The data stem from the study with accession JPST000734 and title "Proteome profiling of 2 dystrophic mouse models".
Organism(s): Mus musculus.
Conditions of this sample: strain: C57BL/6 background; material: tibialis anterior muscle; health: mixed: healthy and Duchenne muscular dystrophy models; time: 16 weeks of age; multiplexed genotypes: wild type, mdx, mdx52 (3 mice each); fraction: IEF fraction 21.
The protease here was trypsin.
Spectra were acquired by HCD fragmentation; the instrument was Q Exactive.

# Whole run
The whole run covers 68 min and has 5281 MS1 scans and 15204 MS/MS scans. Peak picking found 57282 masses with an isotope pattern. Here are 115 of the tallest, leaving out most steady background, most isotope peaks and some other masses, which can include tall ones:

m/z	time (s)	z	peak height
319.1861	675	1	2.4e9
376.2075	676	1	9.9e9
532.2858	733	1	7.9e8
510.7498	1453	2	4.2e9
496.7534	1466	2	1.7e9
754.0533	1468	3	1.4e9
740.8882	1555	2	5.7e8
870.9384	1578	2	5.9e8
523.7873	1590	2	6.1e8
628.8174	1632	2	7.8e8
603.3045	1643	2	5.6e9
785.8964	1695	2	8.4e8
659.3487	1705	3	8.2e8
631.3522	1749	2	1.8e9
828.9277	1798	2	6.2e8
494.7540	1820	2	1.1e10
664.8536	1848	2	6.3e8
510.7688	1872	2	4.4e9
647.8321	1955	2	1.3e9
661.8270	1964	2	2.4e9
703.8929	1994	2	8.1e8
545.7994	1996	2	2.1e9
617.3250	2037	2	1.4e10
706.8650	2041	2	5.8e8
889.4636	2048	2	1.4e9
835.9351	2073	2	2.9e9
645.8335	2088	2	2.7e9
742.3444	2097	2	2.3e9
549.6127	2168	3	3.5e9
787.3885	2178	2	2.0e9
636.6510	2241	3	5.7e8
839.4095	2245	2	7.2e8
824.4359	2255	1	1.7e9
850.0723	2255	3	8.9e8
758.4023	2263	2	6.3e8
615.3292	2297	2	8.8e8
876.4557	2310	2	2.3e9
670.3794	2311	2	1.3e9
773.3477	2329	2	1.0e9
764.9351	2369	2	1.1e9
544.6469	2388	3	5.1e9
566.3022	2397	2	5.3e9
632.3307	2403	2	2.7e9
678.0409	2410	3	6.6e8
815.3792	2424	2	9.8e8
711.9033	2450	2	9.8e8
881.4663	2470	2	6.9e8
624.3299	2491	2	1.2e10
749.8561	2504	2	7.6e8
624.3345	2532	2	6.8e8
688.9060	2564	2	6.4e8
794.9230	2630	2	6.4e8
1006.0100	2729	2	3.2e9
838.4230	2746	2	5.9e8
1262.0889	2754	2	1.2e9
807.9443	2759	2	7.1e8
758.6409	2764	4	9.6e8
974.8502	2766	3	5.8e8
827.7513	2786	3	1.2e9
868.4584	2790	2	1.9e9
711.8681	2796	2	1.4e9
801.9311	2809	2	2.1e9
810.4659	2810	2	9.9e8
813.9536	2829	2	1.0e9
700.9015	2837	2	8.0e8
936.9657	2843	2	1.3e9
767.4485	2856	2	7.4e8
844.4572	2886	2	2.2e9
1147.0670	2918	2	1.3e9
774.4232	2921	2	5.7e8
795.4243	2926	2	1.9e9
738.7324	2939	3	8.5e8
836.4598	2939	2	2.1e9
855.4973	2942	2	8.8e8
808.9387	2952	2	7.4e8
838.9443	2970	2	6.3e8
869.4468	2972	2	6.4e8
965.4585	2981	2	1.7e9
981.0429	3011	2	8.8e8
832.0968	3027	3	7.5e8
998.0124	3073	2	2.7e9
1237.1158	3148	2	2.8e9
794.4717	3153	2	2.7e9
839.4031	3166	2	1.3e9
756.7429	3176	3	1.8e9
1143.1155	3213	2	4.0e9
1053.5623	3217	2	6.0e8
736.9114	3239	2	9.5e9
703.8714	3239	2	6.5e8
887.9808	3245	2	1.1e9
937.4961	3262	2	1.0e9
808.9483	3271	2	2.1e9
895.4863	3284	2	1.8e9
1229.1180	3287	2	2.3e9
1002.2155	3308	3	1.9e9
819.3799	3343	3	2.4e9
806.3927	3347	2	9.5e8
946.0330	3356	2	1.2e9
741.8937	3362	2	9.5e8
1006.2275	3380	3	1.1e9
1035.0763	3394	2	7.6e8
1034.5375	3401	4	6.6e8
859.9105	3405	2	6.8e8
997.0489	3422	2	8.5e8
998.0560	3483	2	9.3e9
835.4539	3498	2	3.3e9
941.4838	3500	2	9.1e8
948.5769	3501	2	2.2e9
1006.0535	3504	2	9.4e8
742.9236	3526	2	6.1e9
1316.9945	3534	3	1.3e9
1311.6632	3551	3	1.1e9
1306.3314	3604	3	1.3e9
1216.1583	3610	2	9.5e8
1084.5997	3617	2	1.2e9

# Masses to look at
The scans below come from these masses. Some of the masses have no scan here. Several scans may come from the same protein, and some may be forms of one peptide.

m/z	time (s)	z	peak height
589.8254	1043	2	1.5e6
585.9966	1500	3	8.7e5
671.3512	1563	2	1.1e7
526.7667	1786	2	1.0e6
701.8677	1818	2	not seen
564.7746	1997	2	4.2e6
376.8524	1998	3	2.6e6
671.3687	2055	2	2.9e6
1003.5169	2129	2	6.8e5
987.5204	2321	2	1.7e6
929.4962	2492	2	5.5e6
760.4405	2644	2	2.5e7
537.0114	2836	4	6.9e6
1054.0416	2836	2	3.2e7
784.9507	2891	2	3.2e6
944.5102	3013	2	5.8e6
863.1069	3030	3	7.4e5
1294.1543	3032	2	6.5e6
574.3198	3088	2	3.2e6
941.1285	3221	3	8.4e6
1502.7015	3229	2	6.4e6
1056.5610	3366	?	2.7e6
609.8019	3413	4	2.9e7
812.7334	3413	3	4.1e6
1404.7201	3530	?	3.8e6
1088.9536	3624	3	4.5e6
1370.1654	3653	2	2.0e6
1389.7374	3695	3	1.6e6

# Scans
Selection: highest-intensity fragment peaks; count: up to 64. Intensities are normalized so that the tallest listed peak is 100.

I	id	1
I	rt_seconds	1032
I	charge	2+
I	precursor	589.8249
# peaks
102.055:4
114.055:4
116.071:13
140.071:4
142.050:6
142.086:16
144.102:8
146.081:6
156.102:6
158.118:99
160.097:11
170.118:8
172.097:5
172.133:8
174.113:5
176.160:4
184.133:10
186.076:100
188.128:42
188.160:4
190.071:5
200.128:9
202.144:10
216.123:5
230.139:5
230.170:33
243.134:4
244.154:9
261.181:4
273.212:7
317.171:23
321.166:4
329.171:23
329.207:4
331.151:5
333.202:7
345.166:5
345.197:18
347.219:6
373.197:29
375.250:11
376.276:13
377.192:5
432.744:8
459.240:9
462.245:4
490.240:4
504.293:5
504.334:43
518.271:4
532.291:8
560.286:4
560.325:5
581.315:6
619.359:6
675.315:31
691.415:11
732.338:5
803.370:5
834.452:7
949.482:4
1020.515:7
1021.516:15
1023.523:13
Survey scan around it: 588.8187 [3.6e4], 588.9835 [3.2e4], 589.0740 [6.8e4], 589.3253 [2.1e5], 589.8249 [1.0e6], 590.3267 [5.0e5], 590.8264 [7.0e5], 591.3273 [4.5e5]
Annotated peaks: y1 = 376.276, y3 = 504.334, y4 = 619.359, y6 = 834.452, b1 = 345.197, b2 = 459.240, b3 = 560.286, b4 = 675.315, b5 = 732.338, b6 = 803.370, a3 = 532.291, precursor-NH3(2+) = 581.315, cleaved tag = 230.170
Putative peptide: [TMT6plex]-DNTDGAK[TMT6plex]
Assignment confidence: 98%
From: Laminin subunit gamma-1 (Lamc1, P02468)

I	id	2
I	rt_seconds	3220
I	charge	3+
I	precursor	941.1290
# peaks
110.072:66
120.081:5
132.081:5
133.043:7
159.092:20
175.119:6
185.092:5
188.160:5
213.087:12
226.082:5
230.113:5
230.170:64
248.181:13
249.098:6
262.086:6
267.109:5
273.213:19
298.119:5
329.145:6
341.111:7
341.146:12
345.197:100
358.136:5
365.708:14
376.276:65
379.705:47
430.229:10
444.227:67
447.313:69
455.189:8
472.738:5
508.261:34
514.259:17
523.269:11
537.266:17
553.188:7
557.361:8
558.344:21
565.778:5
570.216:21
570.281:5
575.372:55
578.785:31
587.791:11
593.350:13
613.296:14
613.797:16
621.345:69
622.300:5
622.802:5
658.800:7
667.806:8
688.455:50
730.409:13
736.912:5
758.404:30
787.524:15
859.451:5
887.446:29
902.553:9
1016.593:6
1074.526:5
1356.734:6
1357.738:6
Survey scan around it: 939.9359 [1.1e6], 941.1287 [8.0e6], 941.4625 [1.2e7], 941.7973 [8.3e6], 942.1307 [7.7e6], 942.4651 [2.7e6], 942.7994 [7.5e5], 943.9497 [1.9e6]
Annotated peaks: y1 = 376.276, y2 = 447.313, y3 = 575.372, y4 = 688.455, y5 = 787.524, y6 = 902.553, y7 = 1016.593, y10 = 1356.734, b1 = 345.197, b2 = 508.261, b3 = 621.345, b4 = 758.404, b4(2+) = 379.705, b5 = 887.446, b5(2+) = 444.227, b6(2+) = 537.266, b7(2+) = 587.791, b8(2+) = 667.806, y3-H2O = 557.361, y3-NH3 = 558.344, b7-H2O(2+) = 578.785, b8-H2O(2+) = 658.800, a3 = 593.350, a4 = 730.409, a5 = 859.451, int(PD-CO) = 185.092, int(PD) = 213.087, int(HE-H2O) = 249.098, int(TC[Carbamidomethyl]) = 262.086, int(HE) = 267.109, int(NDV) = 329.145, int(PDQ) = 341.146, int(DQN) = 358.136, int(PDQN) = 455.189, int(PDQND) = 570.216, immonium H = 110.072, immonium C(cam) = 133.043, immonium W = 159.092, cleaved tag = 230.170, y10 13C = 1357.738
Putative peptide: [TMT6plex]-N[Deamidated]YLHEWTC[Carbamidomethyl]MPDQNDVIQAK[TMT6plex]
Assignment confidence: 99%
From: Nebulin (Neb, A0A571BF58)

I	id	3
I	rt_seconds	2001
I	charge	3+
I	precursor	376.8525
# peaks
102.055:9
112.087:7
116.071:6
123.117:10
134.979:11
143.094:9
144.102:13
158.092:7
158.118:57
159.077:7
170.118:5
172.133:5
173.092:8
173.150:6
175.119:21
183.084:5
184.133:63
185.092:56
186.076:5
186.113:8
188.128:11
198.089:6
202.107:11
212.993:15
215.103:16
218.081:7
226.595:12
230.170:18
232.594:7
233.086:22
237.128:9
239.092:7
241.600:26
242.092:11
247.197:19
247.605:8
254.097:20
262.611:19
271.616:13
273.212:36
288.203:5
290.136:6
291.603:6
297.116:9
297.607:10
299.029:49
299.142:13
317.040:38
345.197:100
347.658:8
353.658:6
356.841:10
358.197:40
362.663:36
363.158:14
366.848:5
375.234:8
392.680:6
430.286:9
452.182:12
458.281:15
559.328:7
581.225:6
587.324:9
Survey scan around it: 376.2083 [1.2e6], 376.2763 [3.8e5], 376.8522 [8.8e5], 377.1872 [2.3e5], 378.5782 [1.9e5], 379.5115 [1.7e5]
Annotated peaks: y1 = 175.119, y2 = 288.203, y3 = 375.234, y4(2+) = 271.616, y6(2+) = 392.680, b1 = 345.197, b2 = 458.281, b3 = 587.324, y1-NH3 = 158.092, y4-H2O(2+) = 262.611, a2 = 430.286, a3 = 559.328, immonium E = 102.055, immonium R-NH3 = 112.087, cleaved tag = 230.170
Putative peptide: [TMT6plex]-DLEESIR with a calcium ion in place of two protons (+37.947 Da) (unlocalised)
Assignment confidence: 90%
From: Nebulin (Neb, A0A571BF58)

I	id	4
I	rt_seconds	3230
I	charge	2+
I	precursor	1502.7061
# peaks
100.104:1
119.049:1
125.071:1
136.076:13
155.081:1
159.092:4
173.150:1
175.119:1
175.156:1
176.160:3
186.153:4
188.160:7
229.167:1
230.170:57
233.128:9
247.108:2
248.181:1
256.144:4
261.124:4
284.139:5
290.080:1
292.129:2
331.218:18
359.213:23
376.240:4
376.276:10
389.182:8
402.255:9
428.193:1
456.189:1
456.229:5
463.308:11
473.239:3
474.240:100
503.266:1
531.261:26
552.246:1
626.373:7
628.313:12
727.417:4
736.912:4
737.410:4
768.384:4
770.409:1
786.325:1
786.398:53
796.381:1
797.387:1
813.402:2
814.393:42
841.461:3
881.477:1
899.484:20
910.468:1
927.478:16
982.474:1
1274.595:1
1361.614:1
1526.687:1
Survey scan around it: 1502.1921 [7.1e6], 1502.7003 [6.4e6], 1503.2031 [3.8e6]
Annotated peaks: y1 = 376.276, y2 = 463.308, y3 = 626.373, y4 = 727.417, y5 = 841.461, y9 = 1274.595, y10 = 1361.614, b1 = 359.213, b2 = 474.240, b3 = 531.261, b4 = 628.313, b5 = 814.393, b6 = 927.478, b2-H2O = 456.229, b5-H2O = 796.381, a1 = 331.218, a3 = 503.266, a5 = 786.398, a6 = 899.484, int(GP) = 155.081, int(PY-CO) = 233.128, int(PW-CO) = 256.144, int(PY) = 261.124, int(PW) = 284.139, int(C[Carbamidomethyl]E) = 290.080, int(YQ) = 292.129, int(PYQ) = 389.182, int(DGPW) = 456.189, int(PYQY) = 552.246, immonium Y = 136.076, immonium W = 159.092, cleaved tag = 230.170, b5-H2O 13C = 797.387
Putative peptide: [TMT6plex]-EDGPWIPYQYYSGSC[Carbamidomethyl]ENTYSK[TMT6plex] picked at isotope +2
Assignment confidence: 99%
From: Laminin subunit gamma-1 (Lamc1, P02468)

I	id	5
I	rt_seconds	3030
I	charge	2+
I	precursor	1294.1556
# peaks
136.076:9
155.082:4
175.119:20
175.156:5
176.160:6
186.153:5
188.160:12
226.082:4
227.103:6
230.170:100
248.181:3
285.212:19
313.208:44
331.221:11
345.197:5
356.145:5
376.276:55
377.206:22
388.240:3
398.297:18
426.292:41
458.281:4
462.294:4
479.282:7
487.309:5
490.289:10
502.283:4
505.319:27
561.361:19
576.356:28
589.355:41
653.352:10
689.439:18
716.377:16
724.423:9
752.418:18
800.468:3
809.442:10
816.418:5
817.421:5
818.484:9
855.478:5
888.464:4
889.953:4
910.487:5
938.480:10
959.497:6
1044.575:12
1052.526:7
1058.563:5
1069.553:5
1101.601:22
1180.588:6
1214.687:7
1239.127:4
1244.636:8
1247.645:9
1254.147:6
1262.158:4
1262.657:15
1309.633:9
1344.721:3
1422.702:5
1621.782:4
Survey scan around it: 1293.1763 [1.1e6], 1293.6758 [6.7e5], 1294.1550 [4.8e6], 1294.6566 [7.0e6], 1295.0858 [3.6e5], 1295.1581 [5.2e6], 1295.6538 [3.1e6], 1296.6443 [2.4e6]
Annotated peaks: y1 = 376.276, y2 = 505.319, y3 = 576.356, y4 = 689.439, y5 = 818.484, y7 = 1044.575, y8 = 1101.601, y9 = 1214.687, b1 = 377.206, b2 = 490.289, b3 = 653.352, b4 = 816.418, y2-H2O = 487.309, y5-H2O = 800.468, b2-CH4SO = 426.292, b3-CH4SO = 589.355, b4-CH4SO = 752.418, b5-CH4SO = 809.442, b6-CH4SO = 938.480, b7-CH4SO = 1052.526, b8-CH4SO = 1180.588, b9-CH4SO = 1309.633, b10-CH4SO = 1422.702, a2 = 462.294, precursor-CH4SO(2+) = 1262.158, int(PEE) = 356.145, immonium Y = 136.076, cleaved tag = 230.170
Putative peptide: [TMT6plex]-M[Oxidation]LYYGENQELGPEEIAEK[TMT6plex]
Assignment confidence: 99%
From: Laminin subunit alpha-4 (Lama4, P97927)

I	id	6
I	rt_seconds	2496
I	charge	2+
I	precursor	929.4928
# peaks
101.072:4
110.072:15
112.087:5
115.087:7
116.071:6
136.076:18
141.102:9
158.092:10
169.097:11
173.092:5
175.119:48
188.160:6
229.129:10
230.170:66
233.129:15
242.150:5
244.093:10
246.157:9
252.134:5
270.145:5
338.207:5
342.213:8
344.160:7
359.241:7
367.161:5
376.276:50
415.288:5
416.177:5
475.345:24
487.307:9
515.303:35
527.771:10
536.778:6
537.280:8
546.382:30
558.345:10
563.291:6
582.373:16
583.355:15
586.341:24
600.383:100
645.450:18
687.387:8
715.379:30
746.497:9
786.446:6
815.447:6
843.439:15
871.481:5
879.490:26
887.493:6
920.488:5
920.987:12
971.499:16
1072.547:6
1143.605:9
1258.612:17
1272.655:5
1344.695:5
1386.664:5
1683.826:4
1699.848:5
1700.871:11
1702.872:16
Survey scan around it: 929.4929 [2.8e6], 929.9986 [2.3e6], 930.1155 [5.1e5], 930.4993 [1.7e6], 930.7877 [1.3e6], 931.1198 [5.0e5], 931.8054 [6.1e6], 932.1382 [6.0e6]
Annotated peaks: y1 = 175.119, y2 = 246.157, y3 = 359.241, y5 = 600.383, y7 = 786.446, y8 = 887.493, y11 = 1272.655, b2 = 515.303, b3 = 586.341, b4 = 715.379, b5 = 843.439, b6 = 971.499, b7 = 1072.547, b7(2+) = 536.778, b9 = 1258.612, b10 = 1386.664, y1-NH3 = 158.092, y2-NH3 = 229.129, y3-NH3 = 342.213, y5-NH3 = 583.355, b7-H2O(2+) = 527.771, b8-H2O(2+) = 563.291, a2 = 487.307, a3 = 558.345, a4 = 687.387, a5 = 815.447, precursor-H2O(2+) = 920.488, precursor-NH3(2+) = 920.987, int(TA) = 173.092, int(QL) = 242.150, int(DQ) = 244.093, int(QTAD) = 416.177, immonium Q = 101.072, immonium R-NH3 = 112.087, cleaved tag = 230.170, b7(2+) 13C = 537.280
Putative peptide: [TMT6plex]-GK[Succinyl]AEQQTADQLLAR
Assignment confidence: 90%
From: Laminin subunit gamma-1 (Lamc1, P02468)

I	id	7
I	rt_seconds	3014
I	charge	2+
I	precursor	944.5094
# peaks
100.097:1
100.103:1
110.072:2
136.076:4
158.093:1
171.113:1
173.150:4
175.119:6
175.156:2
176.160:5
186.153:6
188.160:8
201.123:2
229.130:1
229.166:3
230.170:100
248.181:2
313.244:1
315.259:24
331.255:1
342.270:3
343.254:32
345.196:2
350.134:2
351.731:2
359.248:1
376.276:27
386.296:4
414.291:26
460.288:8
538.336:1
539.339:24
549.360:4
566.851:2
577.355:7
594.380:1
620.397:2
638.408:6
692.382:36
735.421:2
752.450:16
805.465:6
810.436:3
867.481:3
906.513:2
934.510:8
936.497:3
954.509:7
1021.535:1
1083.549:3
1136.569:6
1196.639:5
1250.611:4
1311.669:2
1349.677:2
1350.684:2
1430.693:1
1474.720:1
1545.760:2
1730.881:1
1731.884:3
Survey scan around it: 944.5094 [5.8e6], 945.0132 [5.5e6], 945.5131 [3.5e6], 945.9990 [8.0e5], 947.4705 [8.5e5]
Annotated peaks: y1 = 376.276, y2 = 539.339, y3 = 638.408, y4 = 752.450, y5 = 867.481, y6 = 954.509, y7 = 1083.549, y8 = 1196.639, y9 = 1311.669, y10 = 1474.720, y11 = 1545.760, b1 = 343.254, b2 = 414.291, b3 = 577.355, b4 = 692.382, b5 = 805.465, b6 = 934.510, b7 = 1021.535, b8 = 1136.569, b9 = 1250.611, b10 = 1349.677, y1-NH3 = 359.248, y3-H2O = 620.397, y4-NH3 = 735.421, y6-H2O = 936.497, a1 = 315.259, a2 = 386.296, a3 = 549.360, a6 = 906.513, int(AYD) = 350.134, immonium Y = 136.076, cleaved tag = 230.170, b10 13C = 1350.684
Putative peptide: [TMT6plex]-IAYDLQ[Deamidated]SDNVYK[TMT6plex]
Assignment confidence: 99%
From: Nebulin (Neb, A0A571BF58)

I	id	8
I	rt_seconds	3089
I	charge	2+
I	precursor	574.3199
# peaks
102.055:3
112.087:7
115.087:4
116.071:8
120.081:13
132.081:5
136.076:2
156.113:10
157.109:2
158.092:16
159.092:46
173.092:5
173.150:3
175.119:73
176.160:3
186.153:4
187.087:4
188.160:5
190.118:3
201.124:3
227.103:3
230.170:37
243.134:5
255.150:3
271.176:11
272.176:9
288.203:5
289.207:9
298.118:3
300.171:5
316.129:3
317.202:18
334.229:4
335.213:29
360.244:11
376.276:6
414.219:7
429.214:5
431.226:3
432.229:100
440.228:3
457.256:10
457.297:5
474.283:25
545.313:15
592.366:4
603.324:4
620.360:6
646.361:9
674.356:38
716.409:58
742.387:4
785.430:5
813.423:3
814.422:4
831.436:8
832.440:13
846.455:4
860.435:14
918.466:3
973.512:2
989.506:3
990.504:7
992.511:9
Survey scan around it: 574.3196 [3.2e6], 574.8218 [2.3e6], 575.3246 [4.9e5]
Annotated peaks: y1 = 175.119, y2 = 288.203, y3 = 474.283, y4 = 603.324, y5 = 716.409, y6 = 831.436, b1 = 317.202, b2 = 432.229, b3 = 545.313, b4 = 674.356, b5 = 860.435, b6 = 973.512, y1-H2O = 157.109, y1-NH3 = 158.092, y2-NH3 = 271.176, y3-NH3 = 457.256, y6-H2O = 813.423, b2-H2O = 414.219, a1 = 289.207, a4 = 646.361, a5 = 832.440, int(LE) = 243.134, int(WL-CO) = 272.176, int(EW-H2O) = 298.118, int(WL) = 300.171, int(EW) = 316.129, int(LEW) = 429.214, immonium E = 102.055, immonium R-NH3 = 112.087, immonium W = 159.092, cleaved tag = 230.170
Putative peptide: [TMT6plex]-SDLEWLR
Assignment confidence: 99%
From: Nebulin (Neb, A0A571BF58)

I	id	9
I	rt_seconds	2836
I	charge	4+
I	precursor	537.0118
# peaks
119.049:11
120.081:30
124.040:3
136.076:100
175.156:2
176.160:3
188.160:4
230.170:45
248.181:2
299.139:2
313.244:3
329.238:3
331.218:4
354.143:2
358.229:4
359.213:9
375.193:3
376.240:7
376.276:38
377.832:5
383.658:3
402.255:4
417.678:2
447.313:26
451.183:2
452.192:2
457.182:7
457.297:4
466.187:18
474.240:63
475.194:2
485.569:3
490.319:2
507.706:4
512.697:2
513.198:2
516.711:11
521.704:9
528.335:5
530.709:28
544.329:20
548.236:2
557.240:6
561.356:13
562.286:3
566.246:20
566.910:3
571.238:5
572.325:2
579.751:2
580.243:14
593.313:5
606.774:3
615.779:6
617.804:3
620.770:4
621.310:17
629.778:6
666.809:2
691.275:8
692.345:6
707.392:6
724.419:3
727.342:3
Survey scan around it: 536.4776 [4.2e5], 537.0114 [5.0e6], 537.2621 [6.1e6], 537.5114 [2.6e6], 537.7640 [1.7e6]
Annotated peaks: y1 = 376.276, y2 = 447.313, y3 = 561.356, y4 = 724.419, y10(2+) = 727.342, b1 = 359.213, b2 = 474.240, b3 = 621.310, b4 = 692.345, y3-NH3 = 544.329, y4-NH3 = 707.392, y8-H2O(2+) = 617.804, a1 = 331.218, a3 = 593.313, immonium F = 120.081, immonium Y = 136.076, cleaved tag = 230.170
Putative peptide: [TMT6plex]-EDFASNEVVYYNAK[TMT6plex] + a calcium ion in place of two protons (+37.947 Da) (site open)
Assignment confidence: 90%
From: Voltage-dependent calcium channel subunit alpha-2/delta-1 (Cacna2d1, O08532)

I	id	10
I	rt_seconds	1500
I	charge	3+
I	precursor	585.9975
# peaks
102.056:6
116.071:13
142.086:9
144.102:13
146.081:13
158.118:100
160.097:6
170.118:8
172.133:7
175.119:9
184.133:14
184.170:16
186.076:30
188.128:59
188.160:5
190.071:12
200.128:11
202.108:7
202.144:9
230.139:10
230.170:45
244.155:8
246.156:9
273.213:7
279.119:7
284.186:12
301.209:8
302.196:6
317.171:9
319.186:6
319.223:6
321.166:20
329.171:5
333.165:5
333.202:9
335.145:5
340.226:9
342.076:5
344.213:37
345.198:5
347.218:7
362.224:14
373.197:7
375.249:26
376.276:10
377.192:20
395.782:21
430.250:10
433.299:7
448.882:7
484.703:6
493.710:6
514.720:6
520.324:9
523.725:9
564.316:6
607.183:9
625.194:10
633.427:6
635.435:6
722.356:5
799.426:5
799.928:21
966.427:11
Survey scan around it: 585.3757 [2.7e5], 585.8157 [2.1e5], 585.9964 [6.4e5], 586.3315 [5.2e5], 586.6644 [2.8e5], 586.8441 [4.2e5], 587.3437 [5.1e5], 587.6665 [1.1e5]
Annotated peaks: y1 = 376.276, y2 = 433.299, y3(2+) = 395.782, b1 = 301.209, b2 = 430.250, b4 = 722.356, b6 = 966.427, a1 = 273.213, immonium E = 102.056, cleaved tag = 230.170
Putative peptide: [TMT6plex]-AEYEEDK[TMT6plex]GK[TMT6plex]
Assignment confidence: 90%
From: Nebulin (Neb, A0A571BF58)

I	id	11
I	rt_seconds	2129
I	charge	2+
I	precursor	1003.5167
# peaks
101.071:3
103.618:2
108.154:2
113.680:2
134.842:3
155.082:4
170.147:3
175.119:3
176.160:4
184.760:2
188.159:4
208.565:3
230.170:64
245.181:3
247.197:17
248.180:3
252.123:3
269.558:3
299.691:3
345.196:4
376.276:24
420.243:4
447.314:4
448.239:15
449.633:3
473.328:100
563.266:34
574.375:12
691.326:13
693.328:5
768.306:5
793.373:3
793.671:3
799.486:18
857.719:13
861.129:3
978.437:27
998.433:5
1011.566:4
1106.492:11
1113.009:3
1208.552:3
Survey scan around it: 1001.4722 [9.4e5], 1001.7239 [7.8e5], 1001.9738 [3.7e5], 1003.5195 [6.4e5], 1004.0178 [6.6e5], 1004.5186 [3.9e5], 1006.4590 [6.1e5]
Annotated peaks: y1 = 376.276, y2 = 473.328, y3 = 574.375, y6 = 799.486, b1 = 448.239, b2 = 563.266, b3 = 691.326, b6 = 978.437, b7 = 1106.492, y8-NH3 = 1011.566, a1 = 420.243, int(PG) = 155.082, immonium Q = 101.071, cleaved tag = 230.170
Putative peptide: [TMT6plex]-W[Dioxidation]DQTADQTPGATPK[TMT6plex]
Assignment confidence: 90%
From: Splicing factor 3B subunit 1 (Sf3b1, Q99NB9)

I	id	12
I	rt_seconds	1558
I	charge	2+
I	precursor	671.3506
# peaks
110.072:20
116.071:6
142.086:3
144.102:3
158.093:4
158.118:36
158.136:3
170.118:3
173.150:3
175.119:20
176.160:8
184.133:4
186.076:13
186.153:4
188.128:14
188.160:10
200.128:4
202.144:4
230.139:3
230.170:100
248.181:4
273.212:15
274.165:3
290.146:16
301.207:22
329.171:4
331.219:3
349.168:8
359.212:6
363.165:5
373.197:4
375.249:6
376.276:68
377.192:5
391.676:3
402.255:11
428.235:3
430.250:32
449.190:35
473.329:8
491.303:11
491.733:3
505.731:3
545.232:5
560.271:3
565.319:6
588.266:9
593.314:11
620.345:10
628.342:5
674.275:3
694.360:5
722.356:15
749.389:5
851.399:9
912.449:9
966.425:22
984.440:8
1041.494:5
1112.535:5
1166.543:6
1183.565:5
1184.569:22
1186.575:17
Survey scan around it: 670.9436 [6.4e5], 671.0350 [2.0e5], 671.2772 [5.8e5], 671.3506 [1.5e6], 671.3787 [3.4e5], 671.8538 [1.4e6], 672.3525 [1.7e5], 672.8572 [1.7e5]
Compared with scan 10, this peptide measures about 414.28 Da lighter. Shared peaks include that scan's b1, b2, b4, b6 and y1.
Annotated peaks: y1 = 376.276, y2 = 491.303, y3 = 620.345, y4 = 749.389, y5 = 912.449, y6 = 1041.494, b1 = 301.207, b2 = 430.250, b3 = 593.314, b4 = 722.356, b5 = 851.399, b6 = 966.425, a1 = 273.212, a2 = 402.255, a3 = 565.319, a4 = 694.360, cleaved tag = 230.170
Putative peptide: [TMT6plex]-AEYEEDK[TMT6plex]
Assignment confidence: 99%
From: Nebulin (Neb, A0A571BF58)

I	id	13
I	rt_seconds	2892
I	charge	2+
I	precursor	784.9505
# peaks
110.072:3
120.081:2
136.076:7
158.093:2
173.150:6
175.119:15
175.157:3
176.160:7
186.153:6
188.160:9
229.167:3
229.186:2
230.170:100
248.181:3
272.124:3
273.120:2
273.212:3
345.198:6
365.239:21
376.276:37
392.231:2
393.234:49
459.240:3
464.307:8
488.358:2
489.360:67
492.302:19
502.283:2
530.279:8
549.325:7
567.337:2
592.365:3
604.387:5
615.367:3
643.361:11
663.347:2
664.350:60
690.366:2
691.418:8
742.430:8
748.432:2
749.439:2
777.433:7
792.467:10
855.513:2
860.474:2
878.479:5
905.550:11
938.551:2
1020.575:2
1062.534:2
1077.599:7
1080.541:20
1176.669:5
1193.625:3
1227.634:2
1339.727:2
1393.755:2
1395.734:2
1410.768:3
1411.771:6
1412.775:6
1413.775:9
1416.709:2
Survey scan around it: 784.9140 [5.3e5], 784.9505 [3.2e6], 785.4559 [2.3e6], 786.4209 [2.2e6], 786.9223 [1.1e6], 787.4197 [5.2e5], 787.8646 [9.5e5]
Annotated peaks: y1 = 376.276, y2 = 489.360, y3 = 604.387, y4 = 691.418, y5 = 792.467, y6 = 905.550, y7 = 1020.575, y8 = 1077.599, y9 = 1176.669, b1 = 393.234, b2 = 492.302, b3 = 549.325, b4 = 664.350, b5 = 777.433, b6 = 878.479, b8 = 1080.541, b9 = 1193.625, y7-NH3(2+) = 502.283, b6-H2O = 860.474, b8-H2O = 1062.534, a1 = 365.239, a2 = 464.307, a5 = 749.439, int(VGD) = 272.124, immonium Y = 136.076, cleaved tag = 230.170
Putative peptide: [TMT6plex]-YVGDITSDIK[TMT6plex]
Assignment confidence: 99%
From: Nebulin (Neb, A0A571BF58)

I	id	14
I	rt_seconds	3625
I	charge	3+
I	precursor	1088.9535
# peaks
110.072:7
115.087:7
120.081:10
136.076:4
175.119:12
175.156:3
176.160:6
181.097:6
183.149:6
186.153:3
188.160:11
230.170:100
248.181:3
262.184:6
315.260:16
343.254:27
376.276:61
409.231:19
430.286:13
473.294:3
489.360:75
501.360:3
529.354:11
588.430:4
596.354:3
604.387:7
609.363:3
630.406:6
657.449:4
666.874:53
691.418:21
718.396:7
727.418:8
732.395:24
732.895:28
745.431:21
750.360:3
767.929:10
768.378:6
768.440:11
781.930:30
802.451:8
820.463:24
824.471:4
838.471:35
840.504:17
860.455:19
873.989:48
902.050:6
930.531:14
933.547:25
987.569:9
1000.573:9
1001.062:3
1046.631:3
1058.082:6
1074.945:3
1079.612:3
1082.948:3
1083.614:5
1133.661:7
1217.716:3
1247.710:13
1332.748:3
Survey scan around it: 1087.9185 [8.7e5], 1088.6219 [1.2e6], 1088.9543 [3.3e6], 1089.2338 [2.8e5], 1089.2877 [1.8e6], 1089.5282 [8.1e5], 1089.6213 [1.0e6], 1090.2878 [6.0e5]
Annotated peaks: y1 = 376.276, y2 = 489.360, y3 = 604.387, y4 = 691.418, y5 = 820.463, y6 = 933.547, y7 = 1046.631, y8 = 1133.661, b1 = 343.254, b2 = 430.286, b3 = 529.354, b4 = 630.406, b5 = 745.431, b6 = 860.455, b7 = 1217.716, b7(2+) = 609.363, b8 = 1332.748, b8(2+) = 666.874, b9(2+) = 732.395, b10(2+) = 781.930, b11(2+) = 838.471, b12(2+) = 873.989, b13(2+) = 930.531, y5-H2O = 802.451, b5-H2O = 727.418, a1 = 315.260, a3 = 501.360, precursor-NH3(3+) = 1082.948, int(DK[TMT6plex]) = 473.294, cleaved tag = 230.170, b9(2+) 13C = 732.895
Putative peptide: [TMT6plex]-LSVTDDK[TMT6plex]DMVLALRN[Deamidated]SLIESDLK[TMT6plex] picked at isotope +1
Assignment confidence: 75%
Competing matches: [TMT6plex]-LSVTDDK[TMT6plex]DMVLALRNSLIESDLK[TMT6plex] picked at isotope +2, 10%
Either deamidation, or the instrument picked a heavier isotope.
From: Nebulin (Neb, A0A571BF58)

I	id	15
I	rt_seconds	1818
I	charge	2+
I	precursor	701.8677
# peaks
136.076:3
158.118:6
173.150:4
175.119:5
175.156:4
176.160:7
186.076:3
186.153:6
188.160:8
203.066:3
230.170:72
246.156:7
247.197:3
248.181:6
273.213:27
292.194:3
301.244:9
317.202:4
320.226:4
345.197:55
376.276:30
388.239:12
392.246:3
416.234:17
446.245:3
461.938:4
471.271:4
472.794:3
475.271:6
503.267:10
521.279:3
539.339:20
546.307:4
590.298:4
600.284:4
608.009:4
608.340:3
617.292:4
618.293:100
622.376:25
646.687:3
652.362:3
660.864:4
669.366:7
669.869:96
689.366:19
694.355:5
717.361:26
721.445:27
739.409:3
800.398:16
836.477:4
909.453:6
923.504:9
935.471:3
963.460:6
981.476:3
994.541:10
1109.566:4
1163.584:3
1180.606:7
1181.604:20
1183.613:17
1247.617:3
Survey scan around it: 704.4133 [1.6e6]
Annotated peaks: y1 = 376.276, y2 = 539.339, b1 = 345.197, b2 = 416.234, b3 = 503.267, b4 = 618.293, b5 = 717.361, y3-CH4SO = 622.376, y4-CH4SO = 721.445, y5-CH4SO = 836.477, y6-CH4SO = 923.504, y7-CH4SO = 994.541, b4-H2O = 600.284, b6-CH4SO = 800.398, b7-CH4SO = 963.460, a1 = 317.202, a2 = 388.239, a3 = 475.271, a4 = 590.298, a5 = 689.366, precursor-CH4SO(2+) = 669.869, immonium Y = 136.076, cleaved tag = 230.170
Putative peptide: [TMT6plex]-N[Deamidated]ASDVM[Oxidation]YK[TMT6plex]
Assignment confidence: 99%
From: Nebulin (Neb, A0A571BF58)

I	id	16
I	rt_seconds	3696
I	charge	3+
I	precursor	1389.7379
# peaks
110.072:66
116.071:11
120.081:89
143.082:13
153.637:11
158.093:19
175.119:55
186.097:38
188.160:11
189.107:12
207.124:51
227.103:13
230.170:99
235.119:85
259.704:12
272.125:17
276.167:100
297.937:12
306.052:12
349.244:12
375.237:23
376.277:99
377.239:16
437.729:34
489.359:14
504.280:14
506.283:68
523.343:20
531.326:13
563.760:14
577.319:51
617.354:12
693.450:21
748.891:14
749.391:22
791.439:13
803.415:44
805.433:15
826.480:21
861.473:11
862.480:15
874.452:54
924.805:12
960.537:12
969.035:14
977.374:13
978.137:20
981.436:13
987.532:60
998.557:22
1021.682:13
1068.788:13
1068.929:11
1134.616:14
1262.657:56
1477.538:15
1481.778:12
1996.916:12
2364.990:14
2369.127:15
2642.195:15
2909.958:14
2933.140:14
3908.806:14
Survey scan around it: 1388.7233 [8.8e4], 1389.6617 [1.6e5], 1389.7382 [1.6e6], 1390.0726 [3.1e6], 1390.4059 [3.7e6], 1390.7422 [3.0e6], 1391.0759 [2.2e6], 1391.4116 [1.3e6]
Annotated peaks: y1 = 175.119, y2 = 276.167, y4 = 504.280, b1 = 377.239, b2 = 506.283, b3 = 577.319, b5 = 803.415, b6 = 874.452, b7 = 987.532, b9 = 1262.657, b11(2+) = 748.891, b12(2+) = 805.433, y1-NH3 = 158.093, a1 = 349.244, int(AA) = 143.082, int(PH-CO) = 207.124, int(PE) = 227.103, int(PH) = 235.119, immonium H = 110.072, immonium F = 120.081, cleaved tag = 230.170, b11(2+) 13C = 749.391
Putative peptide: [TMT6plex]-FEAPEALFQPHLINVEGVGVAELLFNTIQAADIDTR
Assignment confidence: 90%
From: Actin-related protein 2 (Actr2, P61161)

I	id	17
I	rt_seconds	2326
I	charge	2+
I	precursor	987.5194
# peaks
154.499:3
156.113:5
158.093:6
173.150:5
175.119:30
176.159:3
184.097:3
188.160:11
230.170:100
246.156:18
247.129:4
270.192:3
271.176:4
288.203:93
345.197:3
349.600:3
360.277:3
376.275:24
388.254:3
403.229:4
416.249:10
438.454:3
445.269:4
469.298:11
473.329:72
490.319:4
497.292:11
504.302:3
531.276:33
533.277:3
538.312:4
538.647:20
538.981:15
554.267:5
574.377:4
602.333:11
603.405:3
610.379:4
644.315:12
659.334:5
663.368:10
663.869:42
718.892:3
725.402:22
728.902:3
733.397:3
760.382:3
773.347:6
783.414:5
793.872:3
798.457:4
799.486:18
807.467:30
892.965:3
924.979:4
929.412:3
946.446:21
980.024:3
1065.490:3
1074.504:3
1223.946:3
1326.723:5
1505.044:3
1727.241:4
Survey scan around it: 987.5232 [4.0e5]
Compared with scan 11, this peptide measures about 31.99 Da lighter. Shared peaks include that scan's y1, y2, y3 and y6. Shifted by that mass: scan 11's b1 to 416.249, b2 to 531.276, b3 to 659.334, b6 to 946.446, b7 to 1074.504.
Annotated peaks: y1 = 376.275, y2 = 473.329, y3 = 574.377, y6 = 799.486, b1 = 416.249, b2 = 531.276, b3 = 659.334, b4 = 760.382, b6 = 946.446, b7 = 1074.504, b6-NH3 = 929.412, a1 = 388.254, cleaved tag = 230.170
Putative peptide: [TMT6plex]-WDQTADQTPGATPK[TMT6plex]
Assignment confidence: 99%
From: Splicing factor 3B subunit 1 (Sf3b1, Q99NB9)

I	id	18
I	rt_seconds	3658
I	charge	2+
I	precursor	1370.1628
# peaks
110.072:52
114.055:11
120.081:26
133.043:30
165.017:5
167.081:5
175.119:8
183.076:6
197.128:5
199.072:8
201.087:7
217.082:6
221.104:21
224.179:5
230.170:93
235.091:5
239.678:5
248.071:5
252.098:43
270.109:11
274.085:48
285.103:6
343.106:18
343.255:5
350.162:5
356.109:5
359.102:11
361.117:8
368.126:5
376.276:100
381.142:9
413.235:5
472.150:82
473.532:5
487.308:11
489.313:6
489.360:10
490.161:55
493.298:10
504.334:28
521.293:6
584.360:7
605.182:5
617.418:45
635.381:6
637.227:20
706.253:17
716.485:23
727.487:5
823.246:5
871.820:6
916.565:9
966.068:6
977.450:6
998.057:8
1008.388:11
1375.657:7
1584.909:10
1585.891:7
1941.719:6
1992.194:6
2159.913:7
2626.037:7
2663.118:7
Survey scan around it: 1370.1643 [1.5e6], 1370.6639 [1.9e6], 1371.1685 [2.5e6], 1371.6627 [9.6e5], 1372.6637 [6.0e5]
Annotated peaks: y1 = 376.276, y2 = 504.334, y3 = 617.418, y4 = 716.485, y6 = 916.565, y12 = 1584.909, b1 = 114.055, b2 = 274.085, b3 = 361.117, b4 = 490.161, b5 = 637.227, b8 = 1008.388, y2-NH3 = 487.308, b3-H2O = 343.106, b4-H2O = 472.150, b6-H2O = 706.253, int(AE-H2O) = 183.076, int(SE-H2O) = 199.072, int(AE) = 201.087, int(SE) = 217.082, int(C[Carbamidomethyl]S) = 248.071, int(HM[Oxidation]) = 285.103, immonium H = 110.072, immonium F = 120.081, immonium C(cam) = 133.043, cleaved tag = 230.170
Putative peptide: [Acetyl]-AC[Carbamidomethyl]SEFSFHM[Oxidation]PSLEELAEVLQK[TMT6plex]
Assignment confidence: 99%
From: Ester hydrolase C11orf54 homolog (Q91V76)

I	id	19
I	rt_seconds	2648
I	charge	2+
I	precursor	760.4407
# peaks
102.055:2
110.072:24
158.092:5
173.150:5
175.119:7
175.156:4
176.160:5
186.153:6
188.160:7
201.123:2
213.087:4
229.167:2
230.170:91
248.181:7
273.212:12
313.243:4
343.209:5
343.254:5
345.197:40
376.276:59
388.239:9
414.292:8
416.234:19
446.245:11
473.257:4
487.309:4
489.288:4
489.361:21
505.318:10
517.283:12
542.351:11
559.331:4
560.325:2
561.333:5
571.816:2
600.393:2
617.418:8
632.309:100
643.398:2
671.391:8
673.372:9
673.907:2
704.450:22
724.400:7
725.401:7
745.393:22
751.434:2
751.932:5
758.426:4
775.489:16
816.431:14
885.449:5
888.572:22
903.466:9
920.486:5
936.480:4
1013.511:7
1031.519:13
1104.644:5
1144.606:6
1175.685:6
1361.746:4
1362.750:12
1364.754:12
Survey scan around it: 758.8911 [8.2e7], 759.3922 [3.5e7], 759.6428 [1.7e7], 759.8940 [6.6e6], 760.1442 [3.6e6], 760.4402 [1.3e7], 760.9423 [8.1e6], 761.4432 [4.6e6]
Annotated peaks: y1 = 376.276, y2 = 489.361, y3 = 617.418, y4 = 704.450, y5 = 775.489, y6 = 888.572, y8 = 1104.644, y9 = 1175.685, b1 = 345.197, b2 = 416.234, b3 = 517.283, b4 = 632.309, b5 = 745.393, b6 = 816.431, b7 = 903.466, b8 = 1031.519, b9 = 1144.606, y3-NH3 = 600.393, b7-H2O = 885.449, b8-H2O = 1013.511, a2 = 388.239, a3 = 489.288, precursor-H2O(2+) = 751.434, precursor-NH3(2+) = 751.932, cleaved tag = 230.170
Putative peptide: [TMT6plex]-N[Deamidated]ATDIASQIK[TMT6plex]
Assignment confidence: 99%
From: Nebulin (Neb, A0A571BF58)

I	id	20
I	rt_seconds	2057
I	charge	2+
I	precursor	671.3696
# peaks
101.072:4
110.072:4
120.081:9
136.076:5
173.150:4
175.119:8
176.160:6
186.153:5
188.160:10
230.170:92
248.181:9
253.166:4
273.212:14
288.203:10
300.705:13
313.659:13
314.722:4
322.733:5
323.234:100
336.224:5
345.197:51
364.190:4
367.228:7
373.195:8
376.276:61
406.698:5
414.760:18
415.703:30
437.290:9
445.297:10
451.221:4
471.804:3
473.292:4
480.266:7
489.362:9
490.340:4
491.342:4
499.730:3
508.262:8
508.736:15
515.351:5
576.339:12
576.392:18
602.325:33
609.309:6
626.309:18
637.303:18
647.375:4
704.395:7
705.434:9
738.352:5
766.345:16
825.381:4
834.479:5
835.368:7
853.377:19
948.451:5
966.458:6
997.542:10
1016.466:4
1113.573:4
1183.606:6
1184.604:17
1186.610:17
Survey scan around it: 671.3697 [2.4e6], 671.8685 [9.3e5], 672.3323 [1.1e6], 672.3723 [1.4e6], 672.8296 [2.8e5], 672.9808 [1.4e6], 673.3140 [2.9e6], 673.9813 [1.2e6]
Annotated peaks: y1 = 376.276, y2 = 489.362, y3 = 576.392, y4 = 705.434, y5 = 834.479, y6 = 997.542, b1 = 345.197, b2 = 508.262, b3 = 637.303, b4 = 766.345, b5 = 853.377, b6 = 966.458, b5-H2O = 835.368, b6-H2O = 948.451, a2 = 480.266, a3 = 609.309, a4 = 738.352, a5 = 825.381, immonium Y = 136.076, cleaved tag = 230.170
Putative peptide: [TMT6plex]-DYEESIK[TMT6plex]
Assignment confidence: 99%
From: Nebulin (Neb, A0A571BF58)

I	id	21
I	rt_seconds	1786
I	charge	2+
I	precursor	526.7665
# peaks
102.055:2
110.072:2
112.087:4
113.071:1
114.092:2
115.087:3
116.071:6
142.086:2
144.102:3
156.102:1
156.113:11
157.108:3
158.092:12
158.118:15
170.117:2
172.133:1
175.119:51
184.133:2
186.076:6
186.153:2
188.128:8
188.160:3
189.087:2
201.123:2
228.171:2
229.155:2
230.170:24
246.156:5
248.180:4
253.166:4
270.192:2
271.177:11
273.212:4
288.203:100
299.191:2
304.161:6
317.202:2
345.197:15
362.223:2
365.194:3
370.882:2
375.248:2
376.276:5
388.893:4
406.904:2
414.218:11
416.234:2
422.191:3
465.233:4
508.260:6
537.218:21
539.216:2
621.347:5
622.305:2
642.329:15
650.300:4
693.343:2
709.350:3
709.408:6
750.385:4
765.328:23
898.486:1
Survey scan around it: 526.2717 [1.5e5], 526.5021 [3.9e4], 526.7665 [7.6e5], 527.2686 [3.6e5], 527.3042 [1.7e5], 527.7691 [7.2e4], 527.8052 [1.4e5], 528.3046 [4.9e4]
Annotated peaks: y1 = 175.119, y2 = 288.203, b3 = 537.218, b4 = 650.300, b5 = 765.328, y1-H2O = 157.108, y1-NH3 = 158.092, y2-H2O = 270.192, y2-NH3 = 271.177, a4 = 622.305, immonium R-NH3 = 112.087, cleaved tag = 230.170
Putative peptide: [TMT6plex]-DPGLDLR and a calcium ion in place of two protons (+37.947 Da), position not fixed by the fragments
Assignment confidence: 90%
From: Ester hydrolase C11orf54 homolog (Q91V76)

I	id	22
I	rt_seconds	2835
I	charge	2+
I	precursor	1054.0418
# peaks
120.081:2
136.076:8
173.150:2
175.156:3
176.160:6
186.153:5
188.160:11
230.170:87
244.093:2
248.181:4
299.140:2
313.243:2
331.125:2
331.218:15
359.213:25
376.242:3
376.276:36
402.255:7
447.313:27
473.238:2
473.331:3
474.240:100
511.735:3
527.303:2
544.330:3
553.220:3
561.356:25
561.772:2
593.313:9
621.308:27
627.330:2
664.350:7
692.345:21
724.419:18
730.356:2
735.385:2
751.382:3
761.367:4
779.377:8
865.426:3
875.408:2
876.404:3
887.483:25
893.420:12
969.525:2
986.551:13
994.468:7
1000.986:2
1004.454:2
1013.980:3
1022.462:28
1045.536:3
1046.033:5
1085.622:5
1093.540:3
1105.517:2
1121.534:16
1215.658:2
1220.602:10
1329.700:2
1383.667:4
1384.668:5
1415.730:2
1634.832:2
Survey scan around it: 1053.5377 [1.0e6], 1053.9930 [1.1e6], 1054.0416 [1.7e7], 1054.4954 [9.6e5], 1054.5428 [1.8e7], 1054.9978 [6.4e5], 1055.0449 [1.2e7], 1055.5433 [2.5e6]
Compared with scan 9, this peptide measures about 37.95 Da lighter. Shared peaks include that scan's b1, b2, b3, b4, y1, y2, y3 and y4.
Annotated peaks: y1 = 376.276, y2 = 447.313, y3 = 561.356, y4 = 724.419, y5 = 887.483, y6 = 986.551, y7 = 1085.622, y10 = 1415.730, b1 = 359.213, b2 = 474.240, b3 = 621.308, b4 = 692.345, b5 = 779.377, b6 = 893.420, b7 = 1022.462, b8 = 1121.534, b9 = 1220.602, b10 = 1383.667, y3-NH3 = 544.330, y6-NH3 = 969.525, b5-H2O = 761.367, b6-H2O = 875.408, b7-H2O = 1004.454, a1 = 331.218, a3 = 593.313, a4 = 664.350, a5 = 751.382, a6 = 865.426, a7 = 994.468, a8 = 1093.540, precursor-NH3(2+) = 1045.536, int(NE) = 244.093, int(SNE) = 331.125, immonium F = 120.081, immonium Y = 136.076, cleaved tag = 230.170, precursor-NH3(2+) 13C = 1046.033, b10 13C = 1384.668
Putative peptide: [TMT6plex]-EDFASNEVVYYNAK[TMT6plex]
Assignment confidence: 99%
From: Voltage-dependent calcium channel subunit alpha-2/delta-1 (Cacna2d1, O08532)

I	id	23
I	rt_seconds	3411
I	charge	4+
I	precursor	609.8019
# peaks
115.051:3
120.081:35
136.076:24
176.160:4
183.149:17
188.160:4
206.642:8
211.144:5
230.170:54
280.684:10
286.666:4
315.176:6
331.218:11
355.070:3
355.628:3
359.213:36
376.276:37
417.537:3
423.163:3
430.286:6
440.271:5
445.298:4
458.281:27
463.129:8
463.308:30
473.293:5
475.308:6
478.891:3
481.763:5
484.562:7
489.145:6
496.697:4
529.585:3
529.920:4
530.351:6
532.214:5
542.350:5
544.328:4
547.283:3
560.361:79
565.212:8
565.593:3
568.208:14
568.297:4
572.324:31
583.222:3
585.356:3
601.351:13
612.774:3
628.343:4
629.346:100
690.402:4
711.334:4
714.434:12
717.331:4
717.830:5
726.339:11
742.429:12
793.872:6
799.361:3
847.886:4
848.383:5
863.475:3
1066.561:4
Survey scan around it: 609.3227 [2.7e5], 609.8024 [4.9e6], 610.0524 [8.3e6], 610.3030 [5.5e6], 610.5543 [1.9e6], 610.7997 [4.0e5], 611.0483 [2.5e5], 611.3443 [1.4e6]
Annotated peaks: y1 = 376.276, y2 = 463.308, y3 = 560.361, y3(2+) = 280.684, y11(2+) = 799.361, y12(2+) = 847.886, b1 = 359.213, b2 = 458.281, b3 = 572.324, b4 = 629.346, b5 = 742.429, y2-H2O = 445.298, y3-H2O = 542.350, b2-H2O = 440.271, a1 = 331.218, a2 = 430.286, a3 = 544.328, a4 = 601.351, a5 = 714.434, int(LP-CO) = 183.149, int(LP) = 211.144, immonium F = 120.081, immonium Y = 136.076, cleaved tag = 230.170, y12(2+) 13C = 848.383
Putative peptide: [TMT6plex]-EVNGLPIMESNYFDPSK[TMT6plex] + a calcium ion in place of two protons (+37.947 Da) (site open)
Assignment confidence: 90%
From: NADH dehydrogenase [ubiquinone] 1 beta subcomplex subunit 11, mitochondrial (Ndufb11, O09111)

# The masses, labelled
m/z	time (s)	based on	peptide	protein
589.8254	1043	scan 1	[TMT6plex]-DNTDGAK[TMT6plex]	Lamc1
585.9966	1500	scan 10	[TMT6plex]-AEYEEDK[TMT6plex]GK[TMT6plex]	Neb
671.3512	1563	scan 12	[TMT6plex]-AEYEEDK[TMT6plex]	Neb
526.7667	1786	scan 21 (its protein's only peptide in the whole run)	[TMT6plex]-DPGLDLR with a calcium ion in place of two protons (+37.947 Da); the site is not settled	Ester hydrolase C11orf54 homolog (Q91V76) (rests on one peptide)
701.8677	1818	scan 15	[TMT6plex]-N[Deamidated]ASDVM[Oxidation]YK[TMT6plex]	Neb
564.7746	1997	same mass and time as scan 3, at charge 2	[TMT6plex]-DLEESIR, carrying a calcium ion in place of two protons (+37.947 Da) at an undetermined site	Neb
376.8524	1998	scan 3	[TMT6plex]-DLEESIR with a calcium ion in place of two protons (+37.947 Da) (unlocalised)	Neb
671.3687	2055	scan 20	[TMT6plex]-DYEESIK[TMT6plex]	Neb
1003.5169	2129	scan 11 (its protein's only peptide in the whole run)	[TMT6plex]-W[Dioxidation]DQTADQTPGATPK[TMT6plex]	Sf3b1 (rests on one peptide)
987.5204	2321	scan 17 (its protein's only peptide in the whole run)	[TMT6plex]-WDQTADQTPGATPK[TMT6plex]	Sf3b1 (rests on one peptide)
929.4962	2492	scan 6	[TMT6plex]-GK[Succinyl]AEQQTADQLLAR	Lamc1
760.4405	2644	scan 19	[TMT6plex]-N[Deamidated]ATDIASQIK[TMT6plex]	Neb
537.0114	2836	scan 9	[TMT6plex]-EDFASNEVVYYNAK[TMT6plex] + a calcium ion in place of two protons (+37.947 Da) (site open)	Cacna2d1
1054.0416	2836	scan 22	[TMT6plex]-EDFASNEVVYYNAK[TMT6plex]	Cacna2d1
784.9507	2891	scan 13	[TMT6plex]-YVGDITSDIK[TMT6plex]	Neb
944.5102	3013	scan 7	[TMT6plex]-IAYDLQ[Deamidated]SDNVYK[TMT6plex]	Neb
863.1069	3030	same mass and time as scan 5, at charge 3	[TMT6plex]-M[Oxidation]LYYGENQELGPEEIAEK[TMT6plex]	Lama4
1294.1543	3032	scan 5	[TMT6plex]-M[Oxidation]LYYGENQELGPEEIAEK[TMT6plex]	Lama4
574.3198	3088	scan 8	[TMT6plex]-SDLEWLR	Neb
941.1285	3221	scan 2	[TMT6plex]-N[Deamidated]YLHEWTC[Carbamidomethyl]MPDQNDVIQAK[TMT6plex]	Neb
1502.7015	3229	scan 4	[TMT6plex]-EDGPWIPYQYYSGSC[Carbamidomethyl]ENTYSK[TMT6plex] picked at isotope +2	Lamc1
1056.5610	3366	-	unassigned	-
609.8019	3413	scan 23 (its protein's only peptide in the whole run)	[TMT6plex]-EVNGLPIMESNYFDPSK[TMT6plex], carrying a calcium ion in place of two protons (+37.947 Da) at an undetermined site	Ndufb11 (rests on one peptide)
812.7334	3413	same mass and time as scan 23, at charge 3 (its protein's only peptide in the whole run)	[TMT6plex]-EVNGLPIMESNYFDPSK[TMT6plex], carrying a calcium ion in place of two protons (+37.947 Da) at an undetermined site	Ndufb11 (rests on one peptide)
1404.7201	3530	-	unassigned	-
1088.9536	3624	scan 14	[TMT6plex]-LSVTDDK[TMT6plex]DMVLALRN[Deamidated]SLIESDLK[TMT6plex] picked at isotope +1 (uncertain)	Neb
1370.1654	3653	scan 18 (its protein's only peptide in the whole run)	[Acetyl]-AC[Carbamidomethyl]SEFSFHM[Oxidation]PSLEELAEVLQK[TMT6plex]	Ester hydrolase C11orf54 homolog (Q91V76) (rests on one peptide)
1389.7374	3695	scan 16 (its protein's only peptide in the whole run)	[TMT6plex]-FEAPEALFQPHLINVEGVGVAELLFNTIQAADIDTR	Actr2 (rests on one peptide)

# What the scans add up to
- Scans 1, 4 and 6: 3 peptides of Laminin subunit gamma-1 (Lamc1, P02468). These scans cover residues 166-186, 370-376 and 1326-1339 of its 1607 residues.
- Scans 2, 3, 7, 8, 10, 12, 13, 14, 15, 19 and 20: 11 peptides of Nebulin (Neb, A0A571BF58). These scans cover residues 586-593, 702-710, 2409-2415, 4807-4825, 5068-5079, 5805-5814, 6353-6375, 6699-6705, 6736-6742 and 6798-6807 of its 7523 residues.
- Scans 18 and 21: 2 peptides of Ester hydrolase C11orf54 homolog (Q91V76). These scans cover residues 2-22 and 257-263 of its 315 residues.